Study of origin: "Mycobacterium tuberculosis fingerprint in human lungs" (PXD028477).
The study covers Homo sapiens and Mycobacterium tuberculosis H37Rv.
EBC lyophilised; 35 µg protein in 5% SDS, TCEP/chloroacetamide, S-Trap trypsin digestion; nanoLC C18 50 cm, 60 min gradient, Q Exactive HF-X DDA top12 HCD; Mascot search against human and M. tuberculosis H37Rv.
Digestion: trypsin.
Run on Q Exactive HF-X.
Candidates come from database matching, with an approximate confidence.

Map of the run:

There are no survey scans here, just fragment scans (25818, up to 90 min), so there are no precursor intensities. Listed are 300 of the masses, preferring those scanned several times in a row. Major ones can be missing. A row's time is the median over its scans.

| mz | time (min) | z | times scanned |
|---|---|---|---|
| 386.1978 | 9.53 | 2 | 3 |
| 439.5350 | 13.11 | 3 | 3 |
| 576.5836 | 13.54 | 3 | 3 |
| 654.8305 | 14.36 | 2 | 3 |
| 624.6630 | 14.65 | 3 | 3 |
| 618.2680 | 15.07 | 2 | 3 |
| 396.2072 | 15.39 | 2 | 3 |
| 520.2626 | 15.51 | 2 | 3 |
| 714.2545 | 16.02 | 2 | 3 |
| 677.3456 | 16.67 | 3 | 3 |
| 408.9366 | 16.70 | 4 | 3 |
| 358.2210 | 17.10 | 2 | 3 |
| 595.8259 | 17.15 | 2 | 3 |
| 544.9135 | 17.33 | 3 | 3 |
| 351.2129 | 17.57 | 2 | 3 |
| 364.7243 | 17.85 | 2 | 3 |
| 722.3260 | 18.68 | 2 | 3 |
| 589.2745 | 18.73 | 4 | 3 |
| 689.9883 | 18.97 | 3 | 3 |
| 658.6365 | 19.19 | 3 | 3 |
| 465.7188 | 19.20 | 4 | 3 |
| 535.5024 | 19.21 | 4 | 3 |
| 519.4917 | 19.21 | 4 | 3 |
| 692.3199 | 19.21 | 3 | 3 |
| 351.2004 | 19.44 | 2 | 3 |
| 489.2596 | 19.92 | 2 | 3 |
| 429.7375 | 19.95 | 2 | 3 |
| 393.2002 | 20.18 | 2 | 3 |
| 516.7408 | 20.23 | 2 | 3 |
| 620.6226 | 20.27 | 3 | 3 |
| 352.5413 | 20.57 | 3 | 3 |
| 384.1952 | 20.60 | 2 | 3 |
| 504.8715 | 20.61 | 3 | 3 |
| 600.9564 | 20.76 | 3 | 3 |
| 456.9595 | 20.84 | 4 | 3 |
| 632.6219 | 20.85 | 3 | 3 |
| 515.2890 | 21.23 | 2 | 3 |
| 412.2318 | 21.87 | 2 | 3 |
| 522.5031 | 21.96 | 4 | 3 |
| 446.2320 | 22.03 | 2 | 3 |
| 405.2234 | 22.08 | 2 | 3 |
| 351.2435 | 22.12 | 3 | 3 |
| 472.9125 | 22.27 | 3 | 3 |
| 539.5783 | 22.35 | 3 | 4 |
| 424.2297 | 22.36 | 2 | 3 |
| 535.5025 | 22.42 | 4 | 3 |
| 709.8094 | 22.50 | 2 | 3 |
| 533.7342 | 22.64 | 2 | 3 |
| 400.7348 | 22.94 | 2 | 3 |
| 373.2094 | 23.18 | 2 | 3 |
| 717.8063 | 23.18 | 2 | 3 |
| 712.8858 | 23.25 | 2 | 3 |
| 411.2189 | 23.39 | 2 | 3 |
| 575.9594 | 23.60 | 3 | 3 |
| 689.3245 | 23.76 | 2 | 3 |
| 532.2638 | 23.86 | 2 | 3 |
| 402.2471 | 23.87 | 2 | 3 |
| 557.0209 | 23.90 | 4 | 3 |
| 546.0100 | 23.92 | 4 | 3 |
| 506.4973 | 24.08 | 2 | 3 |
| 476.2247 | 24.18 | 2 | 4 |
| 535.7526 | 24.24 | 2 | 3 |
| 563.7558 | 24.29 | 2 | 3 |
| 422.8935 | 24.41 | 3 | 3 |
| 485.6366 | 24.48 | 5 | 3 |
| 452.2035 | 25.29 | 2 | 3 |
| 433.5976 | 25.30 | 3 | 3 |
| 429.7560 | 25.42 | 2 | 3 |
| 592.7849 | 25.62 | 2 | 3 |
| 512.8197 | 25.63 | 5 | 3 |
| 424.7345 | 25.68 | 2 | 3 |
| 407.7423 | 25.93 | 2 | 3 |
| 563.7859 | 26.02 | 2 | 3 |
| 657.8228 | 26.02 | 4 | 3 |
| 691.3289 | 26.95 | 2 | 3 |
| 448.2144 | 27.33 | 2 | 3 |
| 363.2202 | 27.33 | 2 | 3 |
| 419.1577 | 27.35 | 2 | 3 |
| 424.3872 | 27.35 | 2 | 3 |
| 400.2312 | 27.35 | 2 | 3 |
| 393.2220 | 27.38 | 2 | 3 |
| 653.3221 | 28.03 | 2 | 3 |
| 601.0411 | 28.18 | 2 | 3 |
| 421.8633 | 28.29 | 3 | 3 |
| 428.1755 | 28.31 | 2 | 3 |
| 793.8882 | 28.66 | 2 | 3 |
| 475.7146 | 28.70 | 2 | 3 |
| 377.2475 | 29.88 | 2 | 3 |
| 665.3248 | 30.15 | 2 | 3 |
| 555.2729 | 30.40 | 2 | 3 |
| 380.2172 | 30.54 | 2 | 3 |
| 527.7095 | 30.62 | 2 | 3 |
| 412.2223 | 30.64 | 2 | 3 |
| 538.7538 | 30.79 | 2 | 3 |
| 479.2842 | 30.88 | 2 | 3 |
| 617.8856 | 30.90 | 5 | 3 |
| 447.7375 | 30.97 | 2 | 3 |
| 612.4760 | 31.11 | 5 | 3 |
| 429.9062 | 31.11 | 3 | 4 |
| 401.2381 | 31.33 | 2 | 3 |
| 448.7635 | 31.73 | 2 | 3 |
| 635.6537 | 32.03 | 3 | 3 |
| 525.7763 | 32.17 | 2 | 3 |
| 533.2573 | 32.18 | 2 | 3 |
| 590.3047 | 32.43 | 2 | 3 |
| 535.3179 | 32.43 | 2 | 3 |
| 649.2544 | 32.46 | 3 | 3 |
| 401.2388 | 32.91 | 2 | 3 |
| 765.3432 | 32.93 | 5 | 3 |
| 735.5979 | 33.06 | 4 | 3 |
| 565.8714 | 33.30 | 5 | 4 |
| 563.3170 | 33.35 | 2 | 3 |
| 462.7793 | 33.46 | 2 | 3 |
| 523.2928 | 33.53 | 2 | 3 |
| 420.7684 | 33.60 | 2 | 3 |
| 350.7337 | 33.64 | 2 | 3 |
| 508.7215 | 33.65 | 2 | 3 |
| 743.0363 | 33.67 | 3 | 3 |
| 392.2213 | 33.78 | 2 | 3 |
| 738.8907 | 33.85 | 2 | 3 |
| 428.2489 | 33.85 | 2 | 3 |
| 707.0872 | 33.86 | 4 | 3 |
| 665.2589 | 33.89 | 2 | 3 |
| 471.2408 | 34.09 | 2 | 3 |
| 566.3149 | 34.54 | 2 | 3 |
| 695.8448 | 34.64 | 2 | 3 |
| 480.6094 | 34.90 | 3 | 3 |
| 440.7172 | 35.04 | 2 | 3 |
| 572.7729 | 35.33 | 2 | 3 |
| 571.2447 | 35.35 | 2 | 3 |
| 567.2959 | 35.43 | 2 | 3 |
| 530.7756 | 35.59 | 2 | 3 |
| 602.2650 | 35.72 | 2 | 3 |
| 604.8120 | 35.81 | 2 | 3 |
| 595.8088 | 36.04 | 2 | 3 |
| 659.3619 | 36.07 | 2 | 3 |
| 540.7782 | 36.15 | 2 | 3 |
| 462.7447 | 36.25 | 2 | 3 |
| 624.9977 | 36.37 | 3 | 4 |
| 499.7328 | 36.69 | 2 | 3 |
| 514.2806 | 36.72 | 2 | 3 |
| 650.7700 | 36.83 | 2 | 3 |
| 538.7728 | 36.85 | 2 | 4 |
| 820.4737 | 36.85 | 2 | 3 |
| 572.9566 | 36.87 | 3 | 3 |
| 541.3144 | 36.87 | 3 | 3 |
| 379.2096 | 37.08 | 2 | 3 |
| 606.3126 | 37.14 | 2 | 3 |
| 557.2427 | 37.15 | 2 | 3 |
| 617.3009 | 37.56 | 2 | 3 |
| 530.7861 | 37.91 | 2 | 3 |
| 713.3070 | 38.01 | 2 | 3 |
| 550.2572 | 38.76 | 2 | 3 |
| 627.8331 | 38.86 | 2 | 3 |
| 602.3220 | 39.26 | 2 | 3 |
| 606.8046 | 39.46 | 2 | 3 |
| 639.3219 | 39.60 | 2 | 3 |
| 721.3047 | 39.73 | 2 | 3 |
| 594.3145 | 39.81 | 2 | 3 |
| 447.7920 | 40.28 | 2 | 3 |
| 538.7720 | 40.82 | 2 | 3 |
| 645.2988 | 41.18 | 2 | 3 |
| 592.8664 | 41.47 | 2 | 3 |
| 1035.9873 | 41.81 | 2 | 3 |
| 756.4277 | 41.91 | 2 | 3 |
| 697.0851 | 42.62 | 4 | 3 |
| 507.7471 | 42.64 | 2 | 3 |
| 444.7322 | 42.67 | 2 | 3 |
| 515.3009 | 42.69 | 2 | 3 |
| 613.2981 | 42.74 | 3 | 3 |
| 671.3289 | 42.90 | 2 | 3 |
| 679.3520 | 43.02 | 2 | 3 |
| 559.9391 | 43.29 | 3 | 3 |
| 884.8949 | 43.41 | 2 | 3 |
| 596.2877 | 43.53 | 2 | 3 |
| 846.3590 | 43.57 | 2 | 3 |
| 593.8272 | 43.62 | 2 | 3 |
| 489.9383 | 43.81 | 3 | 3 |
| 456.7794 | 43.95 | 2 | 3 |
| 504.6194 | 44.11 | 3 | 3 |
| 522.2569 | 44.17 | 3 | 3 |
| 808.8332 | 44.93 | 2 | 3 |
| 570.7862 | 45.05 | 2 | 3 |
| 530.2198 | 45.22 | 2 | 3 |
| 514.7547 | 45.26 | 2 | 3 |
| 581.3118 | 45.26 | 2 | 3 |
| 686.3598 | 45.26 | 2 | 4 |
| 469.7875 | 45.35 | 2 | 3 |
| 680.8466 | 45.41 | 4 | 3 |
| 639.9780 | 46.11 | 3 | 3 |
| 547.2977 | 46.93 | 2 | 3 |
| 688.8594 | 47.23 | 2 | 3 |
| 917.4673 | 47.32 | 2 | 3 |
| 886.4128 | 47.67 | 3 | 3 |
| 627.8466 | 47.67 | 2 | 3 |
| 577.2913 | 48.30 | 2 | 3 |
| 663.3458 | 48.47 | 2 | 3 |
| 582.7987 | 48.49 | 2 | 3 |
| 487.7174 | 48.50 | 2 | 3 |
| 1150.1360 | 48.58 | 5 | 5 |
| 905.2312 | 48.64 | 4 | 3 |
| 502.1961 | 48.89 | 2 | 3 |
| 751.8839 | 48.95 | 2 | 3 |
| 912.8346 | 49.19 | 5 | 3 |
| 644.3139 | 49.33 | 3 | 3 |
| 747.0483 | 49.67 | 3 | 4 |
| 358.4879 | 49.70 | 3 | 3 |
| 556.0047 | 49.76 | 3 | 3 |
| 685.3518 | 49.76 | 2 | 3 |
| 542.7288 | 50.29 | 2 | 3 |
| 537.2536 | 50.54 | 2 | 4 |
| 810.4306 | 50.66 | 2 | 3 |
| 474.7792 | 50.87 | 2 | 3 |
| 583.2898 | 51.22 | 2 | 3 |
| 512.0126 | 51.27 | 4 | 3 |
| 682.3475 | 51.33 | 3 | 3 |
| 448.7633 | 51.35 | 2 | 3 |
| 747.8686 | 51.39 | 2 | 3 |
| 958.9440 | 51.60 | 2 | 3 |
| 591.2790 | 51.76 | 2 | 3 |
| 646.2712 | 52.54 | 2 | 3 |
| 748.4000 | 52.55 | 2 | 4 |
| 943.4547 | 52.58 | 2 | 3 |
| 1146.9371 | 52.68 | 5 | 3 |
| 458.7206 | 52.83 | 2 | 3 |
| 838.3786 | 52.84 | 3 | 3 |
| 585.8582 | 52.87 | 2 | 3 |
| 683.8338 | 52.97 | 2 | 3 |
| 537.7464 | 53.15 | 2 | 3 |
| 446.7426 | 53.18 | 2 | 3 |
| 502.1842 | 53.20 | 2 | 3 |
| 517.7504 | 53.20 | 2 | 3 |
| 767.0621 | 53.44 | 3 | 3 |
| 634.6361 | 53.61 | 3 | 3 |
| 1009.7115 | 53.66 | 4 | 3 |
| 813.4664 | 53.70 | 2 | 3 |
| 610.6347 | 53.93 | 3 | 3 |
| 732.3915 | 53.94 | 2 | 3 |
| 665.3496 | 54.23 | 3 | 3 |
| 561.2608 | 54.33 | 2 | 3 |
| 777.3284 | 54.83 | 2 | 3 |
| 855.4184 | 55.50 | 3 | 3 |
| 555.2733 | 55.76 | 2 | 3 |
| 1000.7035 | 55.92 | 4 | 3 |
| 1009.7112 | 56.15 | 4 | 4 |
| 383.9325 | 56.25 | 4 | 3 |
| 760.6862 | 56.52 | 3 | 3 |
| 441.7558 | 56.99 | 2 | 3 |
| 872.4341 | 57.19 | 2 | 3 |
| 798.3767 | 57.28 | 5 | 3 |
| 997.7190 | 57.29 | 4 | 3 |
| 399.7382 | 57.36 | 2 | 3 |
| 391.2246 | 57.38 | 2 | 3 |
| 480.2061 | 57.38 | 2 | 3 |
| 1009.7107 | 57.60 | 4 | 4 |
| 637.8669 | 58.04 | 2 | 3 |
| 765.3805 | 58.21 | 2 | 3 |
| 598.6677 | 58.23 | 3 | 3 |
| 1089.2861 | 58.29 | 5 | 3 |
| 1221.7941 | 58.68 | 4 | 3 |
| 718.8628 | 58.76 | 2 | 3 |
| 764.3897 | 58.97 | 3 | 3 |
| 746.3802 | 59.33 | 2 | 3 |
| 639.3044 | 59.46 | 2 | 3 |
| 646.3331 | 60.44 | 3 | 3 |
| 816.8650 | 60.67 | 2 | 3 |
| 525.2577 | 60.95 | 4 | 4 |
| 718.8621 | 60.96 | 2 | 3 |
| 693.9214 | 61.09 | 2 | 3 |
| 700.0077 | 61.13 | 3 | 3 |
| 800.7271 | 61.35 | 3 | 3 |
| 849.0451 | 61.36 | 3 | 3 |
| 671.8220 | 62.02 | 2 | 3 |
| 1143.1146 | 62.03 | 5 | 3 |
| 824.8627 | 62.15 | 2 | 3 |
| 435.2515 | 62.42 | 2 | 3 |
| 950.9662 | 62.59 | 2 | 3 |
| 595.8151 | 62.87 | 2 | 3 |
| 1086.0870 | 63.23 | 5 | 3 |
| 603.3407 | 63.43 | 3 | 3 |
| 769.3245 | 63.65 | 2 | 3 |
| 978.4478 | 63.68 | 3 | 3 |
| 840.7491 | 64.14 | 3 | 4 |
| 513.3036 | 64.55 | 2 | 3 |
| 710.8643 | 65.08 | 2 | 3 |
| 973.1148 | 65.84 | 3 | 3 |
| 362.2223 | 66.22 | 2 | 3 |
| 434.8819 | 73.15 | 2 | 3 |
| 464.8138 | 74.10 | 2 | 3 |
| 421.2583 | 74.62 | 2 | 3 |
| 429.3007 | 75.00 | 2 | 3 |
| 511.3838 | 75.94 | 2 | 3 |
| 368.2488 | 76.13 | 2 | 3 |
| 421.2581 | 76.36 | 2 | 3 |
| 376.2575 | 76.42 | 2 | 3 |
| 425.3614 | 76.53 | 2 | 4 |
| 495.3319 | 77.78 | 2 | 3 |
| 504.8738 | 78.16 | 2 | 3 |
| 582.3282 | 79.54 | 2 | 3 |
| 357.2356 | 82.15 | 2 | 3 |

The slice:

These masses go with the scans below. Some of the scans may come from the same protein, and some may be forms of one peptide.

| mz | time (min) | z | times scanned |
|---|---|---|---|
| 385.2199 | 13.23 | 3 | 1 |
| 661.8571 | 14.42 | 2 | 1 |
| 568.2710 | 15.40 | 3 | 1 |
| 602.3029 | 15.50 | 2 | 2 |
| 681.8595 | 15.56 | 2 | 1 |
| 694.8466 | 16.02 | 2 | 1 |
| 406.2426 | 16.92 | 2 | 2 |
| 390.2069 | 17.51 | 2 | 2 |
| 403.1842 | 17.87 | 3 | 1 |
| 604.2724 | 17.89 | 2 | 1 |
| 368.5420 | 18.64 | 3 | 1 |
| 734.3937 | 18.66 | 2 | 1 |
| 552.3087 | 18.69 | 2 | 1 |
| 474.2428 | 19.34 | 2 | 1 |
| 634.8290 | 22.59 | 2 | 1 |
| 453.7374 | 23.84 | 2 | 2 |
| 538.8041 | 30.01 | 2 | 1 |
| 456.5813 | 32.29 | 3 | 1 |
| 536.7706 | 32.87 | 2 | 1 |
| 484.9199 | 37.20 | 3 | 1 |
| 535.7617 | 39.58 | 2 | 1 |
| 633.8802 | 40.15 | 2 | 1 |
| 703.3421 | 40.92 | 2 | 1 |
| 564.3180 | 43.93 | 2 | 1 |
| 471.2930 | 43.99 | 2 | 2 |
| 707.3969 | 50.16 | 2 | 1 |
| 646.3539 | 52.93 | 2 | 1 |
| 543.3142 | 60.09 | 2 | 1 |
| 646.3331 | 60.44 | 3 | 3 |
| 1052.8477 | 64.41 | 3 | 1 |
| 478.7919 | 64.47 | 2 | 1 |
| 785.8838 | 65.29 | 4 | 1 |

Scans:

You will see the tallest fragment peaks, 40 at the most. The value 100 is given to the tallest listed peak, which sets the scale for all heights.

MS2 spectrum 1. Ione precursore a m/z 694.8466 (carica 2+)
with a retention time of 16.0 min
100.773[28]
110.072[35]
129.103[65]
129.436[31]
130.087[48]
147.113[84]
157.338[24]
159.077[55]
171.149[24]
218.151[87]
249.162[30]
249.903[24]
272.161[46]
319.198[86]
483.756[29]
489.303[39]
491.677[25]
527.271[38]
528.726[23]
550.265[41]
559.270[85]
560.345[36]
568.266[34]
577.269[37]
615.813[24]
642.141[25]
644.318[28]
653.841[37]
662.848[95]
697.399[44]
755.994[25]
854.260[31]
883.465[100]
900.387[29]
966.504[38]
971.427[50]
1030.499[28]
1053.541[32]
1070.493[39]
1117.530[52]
Peptide: TGLSM[Oxidation]GEHAAVTAK 0.99
Matched peaks: 110.072 is imm. H, 129.103 is y1-H2O, 130.087 is y1-NH3, 147.113 is y1, 159.077 is b2, 218.151 is y2, 272.161 is b3, 319.198 is y3, 489.303 is y5, 527.271 is y11-CH4SO++, 550.265 is y11-H2O++, 559.270 is y11++, 560.345 is y6, 577.269 is b12-H2O++, 615.813 is y12++, 644.318 is y13++, 662.848 is precursor-CH4SO++, 697.399 is y7, 883.465 is y9, 900.387 is b9, 966.504 is y10-CH4SO, 971.427 is b10, 1030.499 is y10, 1053.541 is y11-CH4SO, 1070.493 is b11, 1117.530 is y11

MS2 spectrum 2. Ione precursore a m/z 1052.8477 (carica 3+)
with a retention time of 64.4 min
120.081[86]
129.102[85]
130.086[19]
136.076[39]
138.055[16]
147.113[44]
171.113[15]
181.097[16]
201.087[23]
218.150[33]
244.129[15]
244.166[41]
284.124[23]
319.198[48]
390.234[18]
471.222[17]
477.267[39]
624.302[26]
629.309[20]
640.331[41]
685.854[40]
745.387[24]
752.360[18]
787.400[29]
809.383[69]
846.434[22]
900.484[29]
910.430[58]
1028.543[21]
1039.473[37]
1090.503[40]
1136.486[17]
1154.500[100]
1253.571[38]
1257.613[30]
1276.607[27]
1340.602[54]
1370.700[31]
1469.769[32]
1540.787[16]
Peptide: KDPEGLFLQDNIVAEFSVDETGQM[Oxidation]SATAK 0.90
Matched peaks: 120.081 is imm. F, 129.102 is y1-H2O, 130.086 is y1-NH3, 147.113 is y1, 171.113 is GL internal, 201.087 is AE internal, 218.150 is y2, 244.129 is b2, 284.124 is PEG internal, 319.198 is y3, 390.234 is y4, 471.222 is LQDN internal, 477.267 is y5, 624.302 is y6, 629.309 is b11++, 640.331 is b6, 685.854 is b12++, 745.387 is y8-CH4SO, 752.360 is y7, 787.400 is b7, 809.383 is y8, 846.434 is y9-CH4SO, 900.484 is b8, 910.430 is y9, 1028.543 is b9, 1039.473 is y10, 1090.503 is y11-CH4SO, 1136.486 is y11-H2O, 1154.500 is y11, 1253.571 is y12, 1257.613 is b11, 1276.607 is y13-CH4SO, 1340.602 is y13, 1370.700 is b12, 1469.769 is b13

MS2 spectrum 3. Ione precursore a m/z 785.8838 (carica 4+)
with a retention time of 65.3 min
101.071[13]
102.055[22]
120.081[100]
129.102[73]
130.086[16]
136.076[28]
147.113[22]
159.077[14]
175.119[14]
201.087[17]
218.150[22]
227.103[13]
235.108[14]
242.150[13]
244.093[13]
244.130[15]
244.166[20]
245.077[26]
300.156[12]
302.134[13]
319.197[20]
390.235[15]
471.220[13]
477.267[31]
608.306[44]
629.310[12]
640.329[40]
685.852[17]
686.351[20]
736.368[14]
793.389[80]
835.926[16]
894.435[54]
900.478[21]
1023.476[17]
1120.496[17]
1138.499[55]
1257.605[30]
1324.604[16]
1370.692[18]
Against scan 2, the neutral mass is about 16.02 Da lighter. The peaks in common include that scan's b11++, b12, b12++, y1, y2, y3, y4 and y5. Moved by the same mass: scan 2's y9 to 894.435, y10 to 1023.476, y11 to 1138.499, y13 to 1324.604.
Peptide: KDPEGLFLQDNIVAEFSVDETGQMSATAK 0.99
Matched peaks: 101.071 is imm. Q, 102.055 is imm. E, 120.081 is imm. F, 129.102 is y1-H2O, 130.086 is y1-NH3, 147.113 is y1, 159.077 is TG internal, 201.087 is AE internal, 218.150 is y2, 227.103 is b2-NH3, 235.108 is FS internal, 242.150 is LQ internal, 244.093 is QD internal, 244.130 is b2, 245.077 is DE internal, 300.156 is EGL internal, 302.134 is SVD internal, 319.197 is y3, 390.235 is y4, 471.220 is LQDN internal, 477.267 is y5, 608.306 is y6, 629.310 is b11++, 640.329 is b6, 685.852 is b12++, 686.351 is b12++ isotope, 736.368 is y7, 793.389 is y8, 894.435 is y9, 900.478 is b8, 1023.476 is y10, 1120.496 is y11-H2O, 1138.499 is y11, 1257.605 is b11, 1324.604 is y13, 1370.692 is b12

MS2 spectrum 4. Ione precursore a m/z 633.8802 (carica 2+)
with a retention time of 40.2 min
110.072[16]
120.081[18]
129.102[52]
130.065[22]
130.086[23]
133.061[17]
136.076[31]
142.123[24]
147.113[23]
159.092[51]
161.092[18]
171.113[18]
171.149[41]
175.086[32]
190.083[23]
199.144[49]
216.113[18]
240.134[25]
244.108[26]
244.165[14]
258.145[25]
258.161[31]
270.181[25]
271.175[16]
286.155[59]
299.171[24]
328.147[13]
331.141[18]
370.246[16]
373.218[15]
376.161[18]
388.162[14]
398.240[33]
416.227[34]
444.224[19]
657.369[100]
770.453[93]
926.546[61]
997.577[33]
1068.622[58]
Peptide: VVAAGVLGGVAPTR 0.99
Matched peaks: 171.113 is VA internal, 171.149 is a2, 199.144 is b2, 270.181 is b3, 299.171 is VAAG internal, 370.246 is a5, 373.218 is y3, 398.240 is b5, 657.369 is y7, 770.453 is y8, 926.546 is y10, 997.577 is y11, 1068.622 is y12

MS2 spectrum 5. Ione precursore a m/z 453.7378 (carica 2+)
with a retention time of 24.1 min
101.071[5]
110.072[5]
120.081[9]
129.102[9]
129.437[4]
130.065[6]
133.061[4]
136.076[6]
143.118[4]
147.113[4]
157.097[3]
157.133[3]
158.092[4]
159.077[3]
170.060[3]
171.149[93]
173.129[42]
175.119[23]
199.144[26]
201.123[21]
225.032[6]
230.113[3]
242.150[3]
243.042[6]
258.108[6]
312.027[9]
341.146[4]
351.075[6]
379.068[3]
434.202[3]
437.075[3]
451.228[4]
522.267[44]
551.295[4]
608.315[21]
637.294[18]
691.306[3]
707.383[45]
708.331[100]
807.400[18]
Peptide: VVADAFER 0.99
Matched peaks: 120.081 is imm. F, 158.092 is y1-NH3, 171.149 is a2, 175.119 is y1, 199.144 is b2, 258.108 is ADA internal, 434.202 is y3-NH3, 451.228 is y3, 522.267 is y4, 637.294 is y5, 691.306 is y6-NH3, 708.331 is y6, 807.400 is y7

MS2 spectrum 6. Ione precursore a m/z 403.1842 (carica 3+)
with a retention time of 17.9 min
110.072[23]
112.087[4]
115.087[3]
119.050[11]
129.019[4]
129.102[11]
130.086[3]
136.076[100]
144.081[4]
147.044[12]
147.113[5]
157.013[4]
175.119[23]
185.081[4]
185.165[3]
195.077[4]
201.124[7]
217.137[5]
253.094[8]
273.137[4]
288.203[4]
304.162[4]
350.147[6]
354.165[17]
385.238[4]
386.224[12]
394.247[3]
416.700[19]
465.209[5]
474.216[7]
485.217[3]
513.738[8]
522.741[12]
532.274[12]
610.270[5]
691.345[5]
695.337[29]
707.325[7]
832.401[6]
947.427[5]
Peptide: YPDHYEVER 0.99
Matched peaks: 110.072 is imm. H, 112.087 is imm. R-NH3, 136.076 is imm. Y, 175.119 is y1, 253.094 is DH internal, 304.162 is y2, 350.147 is PDH internal, 416.700 is y6++, 465.209 is y7-H2O++, 474.216 is y7++, 513.738 is y8-H2O++, 522.741 is y8++, 532.274 is y4, 695.337 is y5, 832.401 is y6, 947.427 is y7

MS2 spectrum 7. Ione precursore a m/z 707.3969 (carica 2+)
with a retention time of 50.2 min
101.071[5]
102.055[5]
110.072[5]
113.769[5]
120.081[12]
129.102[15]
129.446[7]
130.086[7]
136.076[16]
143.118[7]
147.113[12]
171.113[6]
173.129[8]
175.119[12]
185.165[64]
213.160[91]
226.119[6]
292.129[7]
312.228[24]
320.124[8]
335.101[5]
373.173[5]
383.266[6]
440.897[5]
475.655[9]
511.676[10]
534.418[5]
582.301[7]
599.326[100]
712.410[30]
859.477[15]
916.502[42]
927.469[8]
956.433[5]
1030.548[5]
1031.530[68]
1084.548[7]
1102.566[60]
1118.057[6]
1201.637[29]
Peptide: LVVAN[Deamidated]GFLPAAQGR 0.99
Matched peaks: 101.071 is imm. Q, 120.081 is imm. F, 143.118 is VA-CO internal, 171.113 is VA internal, 175.119 is y1, 185.165 is a2, 213.160 is b2, 312.228 is b3, 320.124 is N[Deamidated]GF internal, 383.266 is b4, 582.301 is y6-NH3, 599.326 is y6, 712.410 is y7, 859.477 is y8, 916.502 is y9, 1031.530 is y10, 1102.566 is y11, 1201.637 is y12

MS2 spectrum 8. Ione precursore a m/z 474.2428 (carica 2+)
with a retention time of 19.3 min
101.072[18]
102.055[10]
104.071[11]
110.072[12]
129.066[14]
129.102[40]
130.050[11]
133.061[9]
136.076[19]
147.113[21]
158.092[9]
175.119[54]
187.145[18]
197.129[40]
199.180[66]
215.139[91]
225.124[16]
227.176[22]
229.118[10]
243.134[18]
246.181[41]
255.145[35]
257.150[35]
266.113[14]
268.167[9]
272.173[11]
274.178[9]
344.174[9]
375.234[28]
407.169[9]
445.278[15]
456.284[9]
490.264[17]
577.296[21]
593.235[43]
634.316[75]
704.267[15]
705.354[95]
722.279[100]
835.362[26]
Peptide: ELAGSDSLR 0.99
Matched peaks: 102.055 is a1, 158.092 is y1-NH3, 175.119 is y1, 215.139 is a2, 225.124 is b2-H2O, 243.134 is b2, 344.174 is y7-H2O++, 375.234 is y3, 490.264 is y4, 577.296 is y5, 634.316 is y6, 705.354 is y7

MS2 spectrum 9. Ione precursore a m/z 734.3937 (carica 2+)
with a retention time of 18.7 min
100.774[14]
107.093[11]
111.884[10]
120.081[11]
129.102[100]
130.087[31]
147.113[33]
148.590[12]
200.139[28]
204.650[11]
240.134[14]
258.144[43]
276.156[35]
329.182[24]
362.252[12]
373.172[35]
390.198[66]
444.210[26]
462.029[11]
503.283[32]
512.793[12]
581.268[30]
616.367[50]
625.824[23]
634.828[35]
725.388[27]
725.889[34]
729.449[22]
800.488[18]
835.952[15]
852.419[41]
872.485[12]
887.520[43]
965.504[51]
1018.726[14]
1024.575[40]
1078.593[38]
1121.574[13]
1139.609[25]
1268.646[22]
Peptide: AKEDHSAILLNEK 0.99
Matched peaks: 129.102 is y1-H2O, 130.087 is y1-NH3, 147.113 is y1, 200.139 is b2, 258.144 is y2-H2O, 276.156 is y2, 329.182 is b3, 373.172 is y3-NH3, 390.198 is y3, 444.210 is b4, 503.283 is y4, 512.793 is y9++, 581.268 is b5, 616.367 is y5, 625.824 is y11-H2O++, 634.828 is y11++, 725.388 is precursor-H2O++, 725.889 is precursor-H2O++ isotope, 729.449 is y6, 800.488 is y7, 852.419 is b8, 887.520 is y8, 965.504 is b9, 1024.575 is y9, 1078.593 is b10, 1139.609 is y10, 1268.646 is y11

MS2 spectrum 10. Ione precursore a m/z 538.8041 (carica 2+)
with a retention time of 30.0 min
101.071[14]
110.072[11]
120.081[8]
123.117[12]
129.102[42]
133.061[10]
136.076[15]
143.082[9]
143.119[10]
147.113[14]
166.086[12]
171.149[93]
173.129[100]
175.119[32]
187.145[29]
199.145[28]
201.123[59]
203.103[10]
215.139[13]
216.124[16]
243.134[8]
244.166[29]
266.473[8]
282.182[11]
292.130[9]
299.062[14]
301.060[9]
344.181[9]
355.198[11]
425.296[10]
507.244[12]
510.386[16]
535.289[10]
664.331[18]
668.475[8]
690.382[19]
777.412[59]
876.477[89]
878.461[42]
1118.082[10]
Peptide: VVTLEYQPK 0.99
Matched peaks: 101.071 is imm. Q, 129.102 is y1-H2O, 136.076 is imm. Y, 147.113 is y1, 171.149 is a2, 199.145 is b2, 244.166 is y2, 282.182 is b3-H2O, 344.181 is TLE internal, 355.198 is y3-NH3, 507.244 is TLEY internal, 535.289 is y4, 664.331 is y5, 777.412 is y6, 878.461 is y7

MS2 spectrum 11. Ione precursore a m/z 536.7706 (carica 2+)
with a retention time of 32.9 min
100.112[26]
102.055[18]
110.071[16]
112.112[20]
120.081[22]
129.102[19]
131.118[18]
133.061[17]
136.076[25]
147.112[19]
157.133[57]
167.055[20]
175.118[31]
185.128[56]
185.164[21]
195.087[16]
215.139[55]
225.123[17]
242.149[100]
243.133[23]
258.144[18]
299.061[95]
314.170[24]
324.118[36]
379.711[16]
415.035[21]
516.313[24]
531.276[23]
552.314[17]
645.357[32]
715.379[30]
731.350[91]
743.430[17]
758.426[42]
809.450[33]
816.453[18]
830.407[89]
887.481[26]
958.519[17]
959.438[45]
Peptide: IEDYTYLR 0.99
Matched peaks: 102.055 is imm. E, 136.076 is imm. Y, 175.118 is y1, 215.139 is a2, 225.123 is b2-H2O, 243.133 is b2, 552.314 is y4, 715.379 is y5, 830.407 is y6, 959.438 is y7

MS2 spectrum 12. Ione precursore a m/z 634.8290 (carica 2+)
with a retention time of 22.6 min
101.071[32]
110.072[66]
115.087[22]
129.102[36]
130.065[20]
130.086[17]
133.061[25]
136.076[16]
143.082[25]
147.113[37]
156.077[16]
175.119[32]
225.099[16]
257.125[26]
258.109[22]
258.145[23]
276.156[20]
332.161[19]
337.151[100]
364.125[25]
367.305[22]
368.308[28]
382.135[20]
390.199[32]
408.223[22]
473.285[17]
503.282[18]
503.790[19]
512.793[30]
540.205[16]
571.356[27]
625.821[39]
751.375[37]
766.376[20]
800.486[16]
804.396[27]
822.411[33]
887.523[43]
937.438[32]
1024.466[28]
Against scan 9, this peptide measures about 199.13 Da lighter. Shared peaks include that scan's y1, y2, y3, y4, y7, y8 and y9++. Shifted by that mass: that scan's b5 to 382.135 (b3 here), b9 to 766.376 (b7 here).
Peptide: EDHSAILLNEK 0.99
Matched peaks: 110.072 is imm. H, 129.102 is y1-H2O, 130.086 is y1-NH3, 147.113 is y1, 258.145 is y2-H2O, 276.156 is y2, 364.125 is b3-H2O, 382.135 is b3, 390.199 is y3, 503.282 is y4, 503.790 is y9-H2O++, 512.793 is y9++, 540.205 is b5, 625.821 is precursor-H2O++, 766.376 is b7, 800.486 is y7, 887.523 is y8

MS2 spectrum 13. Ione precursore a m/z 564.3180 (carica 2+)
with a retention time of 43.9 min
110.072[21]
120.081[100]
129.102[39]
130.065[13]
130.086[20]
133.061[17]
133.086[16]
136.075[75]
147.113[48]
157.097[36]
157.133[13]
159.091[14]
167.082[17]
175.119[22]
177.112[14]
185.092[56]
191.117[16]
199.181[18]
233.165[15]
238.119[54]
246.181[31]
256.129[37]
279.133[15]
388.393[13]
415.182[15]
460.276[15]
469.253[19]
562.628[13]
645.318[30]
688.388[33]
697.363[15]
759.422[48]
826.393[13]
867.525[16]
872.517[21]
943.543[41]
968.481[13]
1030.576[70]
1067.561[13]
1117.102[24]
Peptide: PSALALDDVVK 0.99
Matched peaks: 129.102 is y1-H2O, 130.086 is y1-NH3, 147.113 is y1, 157.097 is a2, 167.082 is b2-H2O, 185.092 is b2, 238.119 is b3-H2O, 246.181 is y2, 256.129 is b3, 415.182 is ALDD internal, 460.276 is y4, 688.388 is y6, 759.422 is y7, 943.543 is y9, 1030.576 is y10

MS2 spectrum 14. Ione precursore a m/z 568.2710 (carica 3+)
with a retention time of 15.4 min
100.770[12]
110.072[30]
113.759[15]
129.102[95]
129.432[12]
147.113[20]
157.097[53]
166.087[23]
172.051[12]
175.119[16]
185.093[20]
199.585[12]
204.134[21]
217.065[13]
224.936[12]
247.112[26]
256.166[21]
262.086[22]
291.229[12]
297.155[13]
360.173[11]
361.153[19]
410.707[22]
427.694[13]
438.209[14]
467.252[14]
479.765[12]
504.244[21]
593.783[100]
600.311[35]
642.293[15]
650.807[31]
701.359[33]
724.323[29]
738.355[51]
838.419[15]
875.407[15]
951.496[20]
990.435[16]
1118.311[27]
Peptide: GVVM[Oxidation]NPVDHPHGGGEGK 0.99
Matched peaks: 110.072 is imm. H, 129.102 is a2, 147.113 is y1, 157.097 is b2, 204.134 is y2, 247.112 is VM[Oxidation] internal, 256.166 is b3, 262.086 is M[Oxidation]N internal, 361.153 is VM[Oxidation]N internal, 438.209 is y9++, 504.244 is y6, 593.783 is y12++, 642.293 is y13-NH3++, 650.807 is y13++, 724.323 is y14++, 738.355 is y8, 875.407 is y9, 990.435 is y10
Probable second peptide in the scan: SPLHTPEQAR (2+), giving 175.119 is y1, 185.093 is b2, 600.311 is y5, 701.359 is y6, 838.419 is y7, 951.496 is y8

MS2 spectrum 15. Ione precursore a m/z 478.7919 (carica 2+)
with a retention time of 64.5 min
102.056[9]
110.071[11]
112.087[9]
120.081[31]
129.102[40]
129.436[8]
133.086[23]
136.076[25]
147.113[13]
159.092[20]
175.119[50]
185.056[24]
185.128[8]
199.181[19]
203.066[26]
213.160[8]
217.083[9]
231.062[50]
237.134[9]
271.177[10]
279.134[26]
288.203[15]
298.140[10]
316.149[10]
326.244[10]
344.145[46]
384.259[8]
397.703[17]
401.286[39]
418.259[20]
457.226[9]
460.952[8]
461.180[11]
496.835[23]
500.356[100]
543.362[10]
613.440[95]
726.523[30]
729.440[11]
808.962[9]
Peptide: DDLLVLLR 0.99
Matched peaks: 112.087 is imm. R-NH3, 175.119 is y1, 203.066 is a2, 213.160 is LV internal, 231.062 is b2, 271.177 is y2-NH3, 288.203 is y2, 316.149 is a3, 326.244 is LLV internal, 344.145 is b3, 384.259 is y3-NH3, 401.286 is y3, 457.226 is b4, 500.356 is y4, 613.440 is y5, 726.523 is y6

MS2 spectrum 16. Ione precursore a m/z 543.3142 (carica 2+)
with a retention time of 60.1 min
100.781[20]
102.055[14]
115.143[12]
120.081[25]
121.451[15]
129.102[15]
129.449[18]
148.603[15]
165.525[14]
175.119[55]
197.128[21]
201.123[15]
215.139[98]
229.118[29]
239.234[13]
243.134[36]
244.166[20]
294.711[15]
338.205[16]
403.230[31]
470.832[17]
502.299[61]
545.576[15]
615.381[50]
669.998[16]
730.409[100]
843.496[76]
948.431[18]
Peptide: EIIDLVLDR 0.75 / ELIDLVLDR 0.20
Matched peaks under the best match: 102.055 is a1, 175.119 is y1, 201.123 is ID-CO internal, 215.139 is a2, 229.118 is ID internal, 243.134 is b2, 338.205 is b3-H2O, 403.230 is y3, 502.299 is y4, 615.381 is y5, 730.409 is y6, 843.496 is y7

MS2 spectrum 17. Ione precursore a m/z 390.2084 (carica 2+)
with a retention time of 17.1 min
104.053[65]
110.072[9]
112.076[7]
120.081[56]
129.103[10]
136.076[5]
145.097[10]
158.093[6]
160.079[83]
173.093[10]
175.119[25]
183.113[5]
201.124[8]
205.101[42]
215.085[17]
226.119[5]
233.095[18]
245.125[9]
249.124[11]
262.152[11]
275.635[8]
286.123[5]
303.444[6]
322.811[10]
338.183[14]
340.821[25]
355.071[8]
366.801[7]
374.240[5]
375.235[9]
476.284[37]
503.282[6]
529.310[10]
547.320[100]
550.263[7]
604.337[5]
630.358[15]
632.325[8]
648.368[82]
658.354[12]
Peptide: MTATLSR 0.99
Matched peaks: 104.053 is imm. M, 145.097 is TA-CO internal, 158.093 is y1-NH3, 173.093 is TA internal, 175.119 is y1, 183.113 is LS-H2O internal, 201.124 is LS internal, 205.101 is a2, 215.085 is b2-H2O, 233.095 is b2, 245.125 is y2-NH3, 262.152 is y2, 286.123 is b3-H2O, 375.235 is y3, 476.284 is y4, 529.310 is y5-H2O, 547.320 is y5, 630.358 is y6-H2O, 648.368 is y6

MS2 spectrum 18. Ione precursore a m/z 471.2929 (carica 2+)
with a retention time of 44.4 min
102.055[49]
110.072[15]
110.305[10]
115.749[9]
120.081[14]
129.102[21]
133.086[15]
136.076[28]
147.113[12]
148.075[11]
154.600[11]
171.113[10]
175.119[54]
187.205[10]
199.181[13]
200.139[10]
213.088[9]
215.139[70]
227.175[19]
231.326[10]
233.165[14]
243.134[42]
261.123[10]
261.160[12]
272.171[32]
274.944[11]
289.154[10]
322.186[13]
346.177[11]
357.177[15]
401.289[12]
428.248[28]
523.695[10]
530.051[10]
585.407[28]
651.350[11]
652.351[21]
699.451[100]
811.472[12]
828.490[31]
Peptide: LENLALLR 0.98
Matched peaks: 102.055 is imm. E, 175.119 is y1, 199.181 is LL-CO internal, 215.139 is a2, 227.175 is LL internal, 243.134 is b2, 357.177 is b3, 401.289 is y3, 585.407 is y5, 699.451 is y6, 811.472 is y7-NH3, 828.490 is y7

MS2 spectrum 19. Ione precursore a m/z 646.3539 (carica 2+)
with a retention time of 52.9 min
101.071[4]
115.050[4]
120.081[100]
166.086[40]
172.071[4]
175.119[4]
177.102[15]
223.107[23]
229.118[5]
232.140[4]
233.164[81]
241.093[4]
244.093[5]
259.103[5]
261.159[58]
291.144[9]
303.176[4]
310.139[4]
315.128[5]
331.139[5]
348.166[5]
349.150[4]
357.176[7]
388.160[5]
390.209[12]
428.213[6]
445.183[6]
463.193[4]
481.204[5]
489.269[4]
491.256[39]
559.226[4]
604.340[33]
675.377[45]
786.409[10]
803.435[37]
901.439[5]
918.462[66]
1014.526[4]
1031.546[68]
Peptide: FLLDQAITSAGR 0.99
Matched peaks: 101.071 is imm. Q, 120.081 is imm. F, 175.119 is y1, 229.118 is LD internal, 232.140 is y2, 233.164 is a2, 244.093 is DQ internal, 261.159 is b2, 303.176 is y3, 315.128 is DQA internal, 357.176 is LDQ internal, 390.209 is y4, 428.213 is LDQA internal, 489.269 is b4, 491.256 is y5, 604.340 is y6, 675.377 is y7, 786.409 is y8-NH3, 803.435 is y8, 901.439 is y9-NH3, 918.462 is y9, 1014.526 is y10-NH3, 1031.546 is y10

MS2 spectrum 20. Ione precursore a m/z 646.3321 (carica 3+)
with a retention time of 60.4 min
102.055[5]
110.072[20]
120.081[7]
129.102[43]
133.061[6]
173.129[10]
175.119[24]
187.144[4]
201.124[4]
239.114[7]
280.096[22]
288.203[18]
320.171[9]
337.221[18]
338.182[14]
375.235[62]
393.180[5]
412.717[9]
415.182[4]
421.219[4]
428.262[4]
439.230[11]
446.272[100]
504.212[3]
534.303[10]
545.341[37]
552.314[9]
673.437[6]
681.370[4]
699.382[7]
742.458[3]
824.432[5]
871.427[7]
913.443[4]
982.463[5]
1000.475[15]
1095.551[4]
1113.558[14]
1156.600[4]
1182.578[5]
Peptide: SLHTLFGDELC[Trioxidation]KVASLR 0.85
Matched peaks: 102.055 is imm. E, 110.072 is imm. H, 120.081 is imm. F, 173.129 is a2, 175.119 is y1, 201.124 is b2, 239.114 is HT internal, 280.096 is C[Trioxidation]K internal, 288.203 is y2, 320.171 is b3-H2O, 337.221 is y6++, 338.182 is b3, 375.235 is y3, 393.180 is LC[Trioxidation]K internal, 412.717 is y7++, 415.182 is GDEL internal, 421.219 is b4-H2O, 428.262 is y4-H2O, 439.230 is b4, 446.272 is y4, 534.303 is b5-H2O, 545.341 is y5, 552.314 is b5, 673.437 is y6, 681.370 is b6-H2O, 699.382 is b6, 824.432 is y7, 871.427 is b8, 982.463 is b9-H2O, 1000.475 is b9, 1095.551 is b10-H2O, 1113.558 is b10

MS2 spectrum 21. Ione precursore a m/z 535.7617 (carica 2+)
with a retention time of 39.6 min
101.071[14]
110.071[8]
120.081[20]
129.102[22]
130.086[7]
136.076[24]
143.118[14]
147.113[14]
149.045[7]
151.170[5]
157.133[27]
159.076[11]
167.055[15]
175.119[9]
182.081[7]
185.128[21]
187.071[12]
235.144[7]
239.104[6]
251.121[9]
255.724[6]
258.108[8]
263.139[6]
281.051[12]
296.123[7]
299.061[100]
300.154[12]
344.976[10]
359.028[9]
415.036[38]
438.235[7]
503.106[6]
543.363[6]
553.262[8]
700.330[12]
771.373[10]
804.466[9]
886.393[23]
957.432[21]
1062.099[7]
Peptide: IADAFGSFDK 0.99
Matched peaks: 120.081 is imm. F, 129.102 is y1-H2O, 130.086 is y1-NH3, 147.113 is y1, 157.133 is a2, 185.128 is b2, 258.108 is ADA internal, 300.154 is b3, 553.262 is y5, 700.330 is y6, 771.373 is y7, 886.393 is y8, 957.432 is y9

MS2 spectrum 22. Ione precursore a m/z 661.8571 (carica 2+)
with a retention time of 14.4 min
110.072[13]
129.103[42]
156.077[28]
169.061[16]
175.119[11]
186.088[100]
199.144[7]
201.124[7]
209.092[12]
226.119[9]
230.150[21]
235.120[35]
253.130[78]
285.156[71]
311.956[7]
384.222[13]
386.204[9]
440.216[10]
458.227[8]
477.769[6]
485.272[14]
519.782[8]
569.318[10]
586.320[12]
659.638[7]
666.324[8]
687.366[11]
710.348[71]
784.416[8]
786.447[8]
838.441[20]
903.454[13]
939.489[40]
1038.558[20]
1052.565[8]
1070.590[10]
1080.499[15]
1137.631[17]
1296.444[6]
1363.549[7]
Peptide: GQVVTKPGTTTPH 0.99
Matched peaks: 110.072 is imm. H, 156.077 is y1, 169.061 is b2-NH3, 186.088 is b2, 199.144 is VV internal, 201.124 is VT internal, 230.150 is TK internal, 235.120 is y2-H2O, 253.130 is y2, 285.156 is b3, 384.222 is b4, 458.227 is PGTTT internal, 485.272 is b5, 519.782 is y10++, 569.318 is y11++, 710.348 is y7, 838.441 is y8, 939.489 is y9, 1038.558 is y10, 1052.565 is b11-H2O, 1070.590 is b11, 1137.631 is y11

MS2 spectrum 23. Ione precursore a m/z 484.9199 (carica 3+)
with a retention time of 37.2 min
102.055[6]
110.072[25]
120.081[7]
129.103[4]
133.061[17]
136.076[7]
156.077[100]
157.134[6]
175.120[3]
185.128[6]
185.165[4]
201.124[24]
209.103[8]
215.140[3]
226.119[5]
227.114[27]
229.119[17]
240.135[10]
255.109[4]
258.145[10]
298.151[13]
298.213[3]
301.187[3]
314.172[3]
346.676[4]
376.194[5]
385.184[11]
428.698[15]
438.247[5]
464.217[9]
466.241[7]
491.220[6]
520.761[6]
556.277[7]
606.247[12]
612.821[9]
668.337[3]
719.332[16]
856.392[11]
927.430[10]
Peptide: VELALAHLDDNSR 0.99
Matched peaks: 102.055 is imm. E, 110.072 is imm. H, 175.120 is y1, 201.124 is a2, 229.119 is b2, 298.213 is LAL internal, 314.172 is ELA internal, 376.194 is y3, 428.698 is y7++, 464.217 is y8++, 491.220 is y4, 520.761 is y9++, 556.277 is y10++, 606.247 is y5, 612.821 is y11++, 668.337 is y12-H2O++, 719.332 is y6, 856.392 is y7, 927.430 is y8

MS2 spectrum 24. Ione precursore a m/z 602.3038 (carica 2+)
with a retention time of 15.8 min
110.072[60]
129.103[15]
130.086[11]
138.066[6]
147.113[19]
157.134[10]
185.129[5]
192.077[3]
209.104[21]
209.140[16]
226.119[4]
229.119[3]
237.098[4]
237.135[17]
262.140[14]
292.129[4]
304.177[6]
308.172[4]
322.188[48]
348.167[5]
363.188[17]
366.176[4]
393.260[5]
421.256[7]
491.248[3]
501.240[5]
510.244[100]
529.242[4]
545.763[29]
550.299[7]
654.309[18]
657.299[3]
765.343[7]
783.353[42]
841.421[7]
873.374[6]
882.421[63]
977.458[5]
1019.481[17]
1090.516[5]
Peptide: IAHVEYQTDK 0.99
Matched peaks: 110.072 is imm. H, 129.103 is y1-H2O, 130.086 is y1-NH3, 147.113 is y1, 157.134 is a2, 185.129 is b2, 209.104 is AH internal, 209.140 is HV-CO internal, 229.119 is VE internal, 237.135 is HV internal, 262.140 is y2, 292.129 is YQ internal, 304.177 is b3-H2O, 308.172 is AHV internal, 322.188 is b3, 348.167 is HVE-H2O internal, 363.188 is y3, 366.176 is HVE internal, 393.260 is a4, 421.256 is b4, 491.248 is y4, 501.240 is y8-H2O++, 510.244 is y8++, 529.242 is HVEY internal, 545.763 is y9++, 550.299 is b5, 654.309 is y5, 765.343 is y6-H2O, 783.353 is y6, 841.421 is b7, 882.421 is y7, 1019.481 is y8, 1090.516 is y9

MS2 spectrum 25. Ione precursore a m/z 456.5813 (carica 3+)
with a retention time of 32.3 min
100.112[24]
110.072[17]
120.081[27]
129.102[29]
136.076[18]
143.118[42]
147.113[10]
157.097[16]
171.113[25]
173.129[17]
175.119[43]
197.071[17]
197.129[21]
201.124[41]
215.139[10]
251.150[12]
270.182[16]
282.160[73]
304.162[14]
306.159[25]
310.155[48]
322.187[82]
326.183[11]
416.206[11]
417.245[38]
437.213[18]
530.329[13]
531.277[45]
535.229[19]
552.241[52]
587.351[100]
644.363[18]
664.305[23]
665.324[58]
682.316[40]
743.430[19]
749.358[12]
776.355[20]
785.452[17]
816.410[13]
Peptide: HLGTESGVGLLER 0.99
Matched peaks: 110.072 is imm. H, 175.119 is y1, 251.150 is b2, 270.182 is VGL internal, 304.162 is y2, 417.245 is y3, 530.329 is y4, 587.351 is y5, 664.305 is b7-H2O, 682.316 is b7

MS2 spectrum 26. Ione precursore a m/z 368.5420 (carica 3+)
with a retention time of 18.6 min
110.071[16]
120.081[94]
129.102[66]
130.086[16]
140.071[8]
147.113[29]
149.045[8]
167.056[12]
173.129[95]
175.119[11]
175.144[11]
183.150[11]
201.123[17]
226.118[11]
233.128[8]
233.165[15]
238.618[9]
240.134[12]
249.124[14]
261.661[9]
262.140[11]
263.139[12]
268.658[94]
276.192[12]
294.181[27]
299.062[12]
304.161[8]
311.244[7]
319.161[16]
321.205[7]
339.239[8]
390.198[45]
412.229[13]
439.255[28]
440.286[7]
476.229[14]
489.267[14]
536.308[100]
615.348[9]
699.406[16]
Peptide: FEKPIVAGDK 0.99
Matched peaks: 120.081 is imm. F, 129.102 is y1-H2O, 130.086 is y1-NH3, 147.113 is y1, 249.124 is a2, 262.140 is y2, 319.161 is y3, 339.239 is KPI internal, 390.198 is y4, 489.267 is y5, 615.348 is b5, 699.406 is y7

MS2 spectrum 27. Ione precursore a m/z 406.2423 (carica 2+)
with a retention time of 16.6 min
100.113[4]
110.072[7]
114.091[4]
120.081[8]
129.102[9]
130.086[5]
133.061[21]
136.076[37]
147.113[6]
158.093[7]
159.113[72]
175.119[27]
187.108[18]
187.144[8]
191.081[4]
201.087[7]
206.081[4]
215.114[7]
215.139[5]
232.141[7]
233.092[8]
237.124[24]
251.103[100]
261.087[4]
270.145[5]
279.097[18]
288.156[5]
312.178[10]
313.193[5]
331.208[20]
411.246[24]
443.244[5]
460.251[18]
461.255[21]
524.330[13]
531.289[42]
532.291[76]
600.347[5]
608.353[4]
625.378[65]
Peptide: SVTLVHR 0.99
Matched peaks: 110.072 is imm. H, 158.093 is y1-NH3, 159.113 is a2, 175.119 is y1, 187.108 is b2, 270.145 is b3-H2O, 288.156 is b3, 312.178 is y2, 313.193 is y5++, 411.246 is y3, 524.330 is y4, 608.353 is y5-NH3, 625.378 is y5

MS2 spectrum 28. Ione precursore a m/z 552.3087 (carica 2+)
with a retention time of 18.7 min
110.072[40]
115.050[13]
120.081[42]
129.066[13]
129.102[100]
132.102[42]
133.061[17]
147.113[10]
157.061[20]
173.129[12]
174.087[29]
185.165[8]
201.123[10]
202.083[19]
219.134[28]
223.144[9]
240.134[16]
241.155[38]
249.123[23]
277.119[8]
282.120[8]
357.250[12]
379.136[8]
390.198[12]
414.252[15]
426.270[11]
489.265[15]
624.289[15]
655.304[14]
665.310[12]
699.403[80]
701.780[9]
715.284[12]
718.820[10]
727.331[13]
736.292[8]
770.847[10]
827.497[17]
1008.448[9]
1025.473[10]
The same neutral mass as scan 26, in a different charge state and at about the same time. The peaks in common include scan 26's y1, y4, y5 and y7.
Peptide: FEKPIVAGDK 0.99
Matched peaks: 120.081 is imm. F, 129.102 is y1-H2O, 147.113 is y1, 249.123 is a2, 277.119 is b2, 390.198 is y4, 414.252 is y8++, 489.265 is y5, 699.403 is y7, 827.497 is y8

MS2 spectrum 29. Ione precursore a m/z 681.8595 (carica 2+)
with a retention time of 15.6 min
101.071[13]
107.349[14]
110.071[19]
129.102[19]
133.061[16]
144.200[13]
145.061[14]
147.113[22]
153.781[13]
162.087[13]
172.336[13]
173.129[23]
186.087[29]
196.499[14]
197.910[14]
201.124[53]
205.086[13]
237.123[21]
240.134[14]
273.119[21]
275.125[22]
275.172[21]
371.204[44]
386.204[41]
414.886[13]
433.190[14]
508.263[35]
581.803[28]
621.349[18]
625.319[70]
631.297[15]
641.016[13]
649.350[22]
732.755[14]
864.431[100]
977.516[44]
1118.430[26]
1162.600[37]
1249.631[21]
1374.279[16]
Peptide: ISGQINELHHSK 0.99
Matched peaks: 101.071 is imm. Q, 110.071 is imm. H, 129.102 is y1-H2O, 145.061 is SG internal, 147.113 is y1, 173.129 is a2, 186.087 is GQ internal, 201.124 is b2, 240.134 is b3-H2O, 273.119 is SGQ internal, 275.125 is HH internal, 371.204 is y3, 386.204 is b4, 508.263 is y4, 581.803 is y10++, 621.349 is y5, 625.319 is y11++, 864.431 is y7, 977.516 is y8, 1162.600 is y10, 1249.631 is y11

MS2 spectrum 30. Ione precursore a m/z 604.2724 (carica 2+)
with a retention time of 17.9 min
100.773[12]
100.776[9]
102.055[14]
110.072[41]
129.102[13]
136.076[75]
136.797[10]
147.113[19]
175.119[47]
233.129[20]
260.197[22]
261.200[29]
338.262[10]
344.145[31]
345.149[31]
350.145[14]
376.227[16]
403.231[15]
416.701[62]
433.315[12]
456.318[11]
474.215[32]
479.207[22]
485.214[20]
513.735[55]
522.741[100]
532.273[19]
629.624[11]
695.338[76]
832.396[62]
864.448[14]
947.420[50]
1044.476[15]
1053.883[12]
The same neutral mass as scan 6, at another charge and at about the same time. The peaks in common include that scan's y1, y4, y5, y6, y6++, y7, y7++ and y8++.
Peptide: YPDHYEVER 0.99
Matched peaks: 102.055 is imm. E, 110.072 is imm. H, 136.076 is imm. Y, 175.119 is y1, 233.129 is a2, 350.145 is PDH internal, 403.231 is y3, 416.701 is y6++, 474.215 is y7++, 513.735 is y8-H2O++, 522.741 is y8++, 532.273 is y4, 695.338 is y5, 832.396 is y6, 947.420 is y7, 1044.476 is y8

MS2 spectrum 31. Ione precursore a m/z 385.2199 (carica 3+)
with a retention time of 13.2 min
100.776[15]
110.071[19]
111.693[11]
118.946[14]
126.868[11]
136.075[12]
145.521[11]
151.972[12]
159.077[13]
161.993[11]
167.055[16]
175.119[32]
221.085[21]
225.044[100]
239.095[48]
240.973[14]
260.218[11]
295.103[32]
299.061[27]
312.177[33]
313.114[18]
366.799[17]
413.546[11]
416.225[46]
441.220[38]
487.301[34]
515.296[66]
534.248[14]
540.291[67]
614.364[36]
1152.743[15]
Peptide: RTGTVVVEHR 0.99
Matched peaks: 110.071 is imm. H, 159.077 is TG internal, 175.119 is y1, 312.177 is y2, 416.225 is b4, 441.220 is y3, 487.301 is a5, 515.296 is b5, 540.291 is y4, 614.364 is b6

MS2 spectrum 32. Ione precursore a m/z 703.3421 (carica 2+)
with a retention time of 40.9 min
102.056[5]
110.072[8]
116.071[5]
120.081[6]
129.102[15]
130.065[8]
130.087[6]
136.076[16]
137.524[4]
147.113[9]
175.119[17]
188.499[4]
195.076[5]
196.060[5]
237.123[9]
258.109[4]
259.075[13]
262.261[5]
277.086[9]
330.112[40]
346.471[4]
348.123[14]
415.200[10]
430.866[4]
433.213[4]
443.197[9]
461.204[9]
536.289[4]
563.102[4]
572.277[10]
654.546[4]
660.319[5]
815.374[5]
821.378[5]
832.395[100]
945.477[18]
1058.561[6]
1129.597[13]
Peptide: EM[Oxidation]ALLPYPGQDR 0.99
Matched peaks: 102.056 is a1, 136.076 is imm. Y, 175.119 is y1, 259.075 is b2-H2O, 277.086 is b2, 330.112 is b3-H2O, 348.123 is b3, 415.200 is PYPG internal, 433.213 is a4, 443.197 is b4-H2O, 461.204 is b4, 572.277 is y5, 815.374 is y7-NH3, 832.395 is y7, 945.477 is y8, 1058.561 is y9, 1129.597 is y10

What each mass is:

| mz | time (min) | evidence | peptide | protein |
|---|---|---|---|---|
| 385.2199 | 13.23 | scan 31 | RTGTVVVEHR | Rv0106 |
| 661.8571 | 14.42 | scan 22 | GQVVTKPGTTTPH | tuf |
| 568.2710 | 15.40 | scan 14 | GVVM[Oxidation]NPVDHPHGGGEGK | rplB |
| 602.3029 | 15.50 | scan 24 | IAHVEYQTDK | tuf |
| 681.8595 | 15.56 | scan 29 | ISGQINELHHSK | sodB |
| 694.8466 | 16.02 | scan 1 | TGLSM[Oxidation]GEHAAVTAK | fadA2 |
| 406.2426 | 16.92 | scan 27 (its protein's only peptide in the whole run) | SVTLVHR | trxB (rests on one peptide) |
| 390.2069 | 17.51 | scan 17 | MTATLSR | Rv0106 |
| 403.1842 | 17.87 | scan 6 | YPDHYEVER | Rv0635 |
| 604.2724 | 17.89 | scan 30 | YPDHYEVER | Rv0635 |
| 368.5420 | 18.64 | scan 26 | FEKPIVAGDK | Rv0635 |
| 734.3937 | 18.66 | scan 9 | AKEDHSAILLNEK | sodB |
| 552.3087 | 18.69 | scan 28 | FEKPIVAGDK | Rv0635 |
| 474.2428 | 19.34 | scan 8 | ELAGSDSLR | glgP |
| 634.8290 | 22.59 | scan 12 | EDHSAILLNEK | sodB |
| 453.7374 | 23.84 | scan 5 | VVADAFER | leuB |
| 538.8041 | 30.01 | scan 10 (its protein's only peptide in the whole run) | VVTLEYQPK | Rv0187 (rests on one peptide) |
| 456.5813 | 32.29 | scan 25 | HLGTESGVGLLER | Conserved protein (O05777) |
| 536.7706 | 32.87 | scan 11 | IEDYTYLR | dhmA1 |
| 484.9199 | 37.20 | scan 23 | VELALAHLDDNSR | Rv0106 |
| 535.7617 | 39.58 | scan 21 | IADAFGSFDK | sodB |
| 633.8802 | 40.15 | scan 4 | VVAAGVLGGVAPTR | Conserved protein (O05293) |
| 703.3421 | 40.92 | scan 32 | EM[Oxidation]ALLPYPGQDR | rpsR2 |
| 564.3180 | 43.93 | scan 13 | PSALALDDVVK | nusG |
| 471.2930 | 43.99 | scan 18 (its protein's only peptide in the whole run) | LENLALLR | rsbW (rests on one peptide) |
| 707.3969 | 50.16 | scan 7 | LVVAN[Deamidated]GFLPAAQGR | dhmA1 |
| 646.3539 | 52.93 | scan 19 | FLLDQAITSAGR | garA |
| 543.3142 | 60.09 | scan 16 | EIIDLVLDR (I or L uncertain) | TUBA1B (or a close relative) |
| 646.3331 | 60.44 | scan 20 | SLHTLFGDELC[Trioxidation]KVASLR | - |
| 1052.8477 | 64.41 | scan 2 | KDPEGLFLQDNIVAEFSVDETGQM[Oxidation]SATAK | RBP4 |
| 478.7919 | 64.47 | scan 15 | DDLLVLLR | Rv0106 |
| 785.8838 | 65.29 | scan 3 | KDPEGLFLQDNIVAEFSVDETGQMSATAK | RBP4 |

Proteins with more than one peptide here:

- Scans 6, 26, 28 and 30: 2 peptides of UPF0336 protein Rv0635 (Rv0635, P9WFK1, Mycobacterium tuberculosis). These scans cover residues 14-22 and 93-102 of its 158 residues.
- Scans 7 and 11: 2 peptides of Haloalkane dehalogenase 1 (dhmA1, P9WMS3, Mycobacterium tuberculosis). These scans cover residues 93-100 and 143-156 of its 300 residues.
- Scans 9, 12, 21 and 29: 4 peptides of Superoxide dismutase [Fe] (sodB, P9WGE7, Mycobacterium tuberculosis). These scans cover residues 20-31, 52-64 and 99-108 of its 207 residues.
- Scans 15, 17, 23 and 31: 4 peptides of Zinc chaperone Rv0106 (Rv0106, P9WPI5, Mycobacterium tuberculosis). These scans cover residues 24-33, 42-48, 71-78 and 199-211 of its 398 residues.
- Scans 22 and 24: 2 peptides of Elongation factor Tu (tuf, P9WNN1, Mycobacterium tuberculosis). These scans cover residues 67-76 and 292-304 of its 396 residues.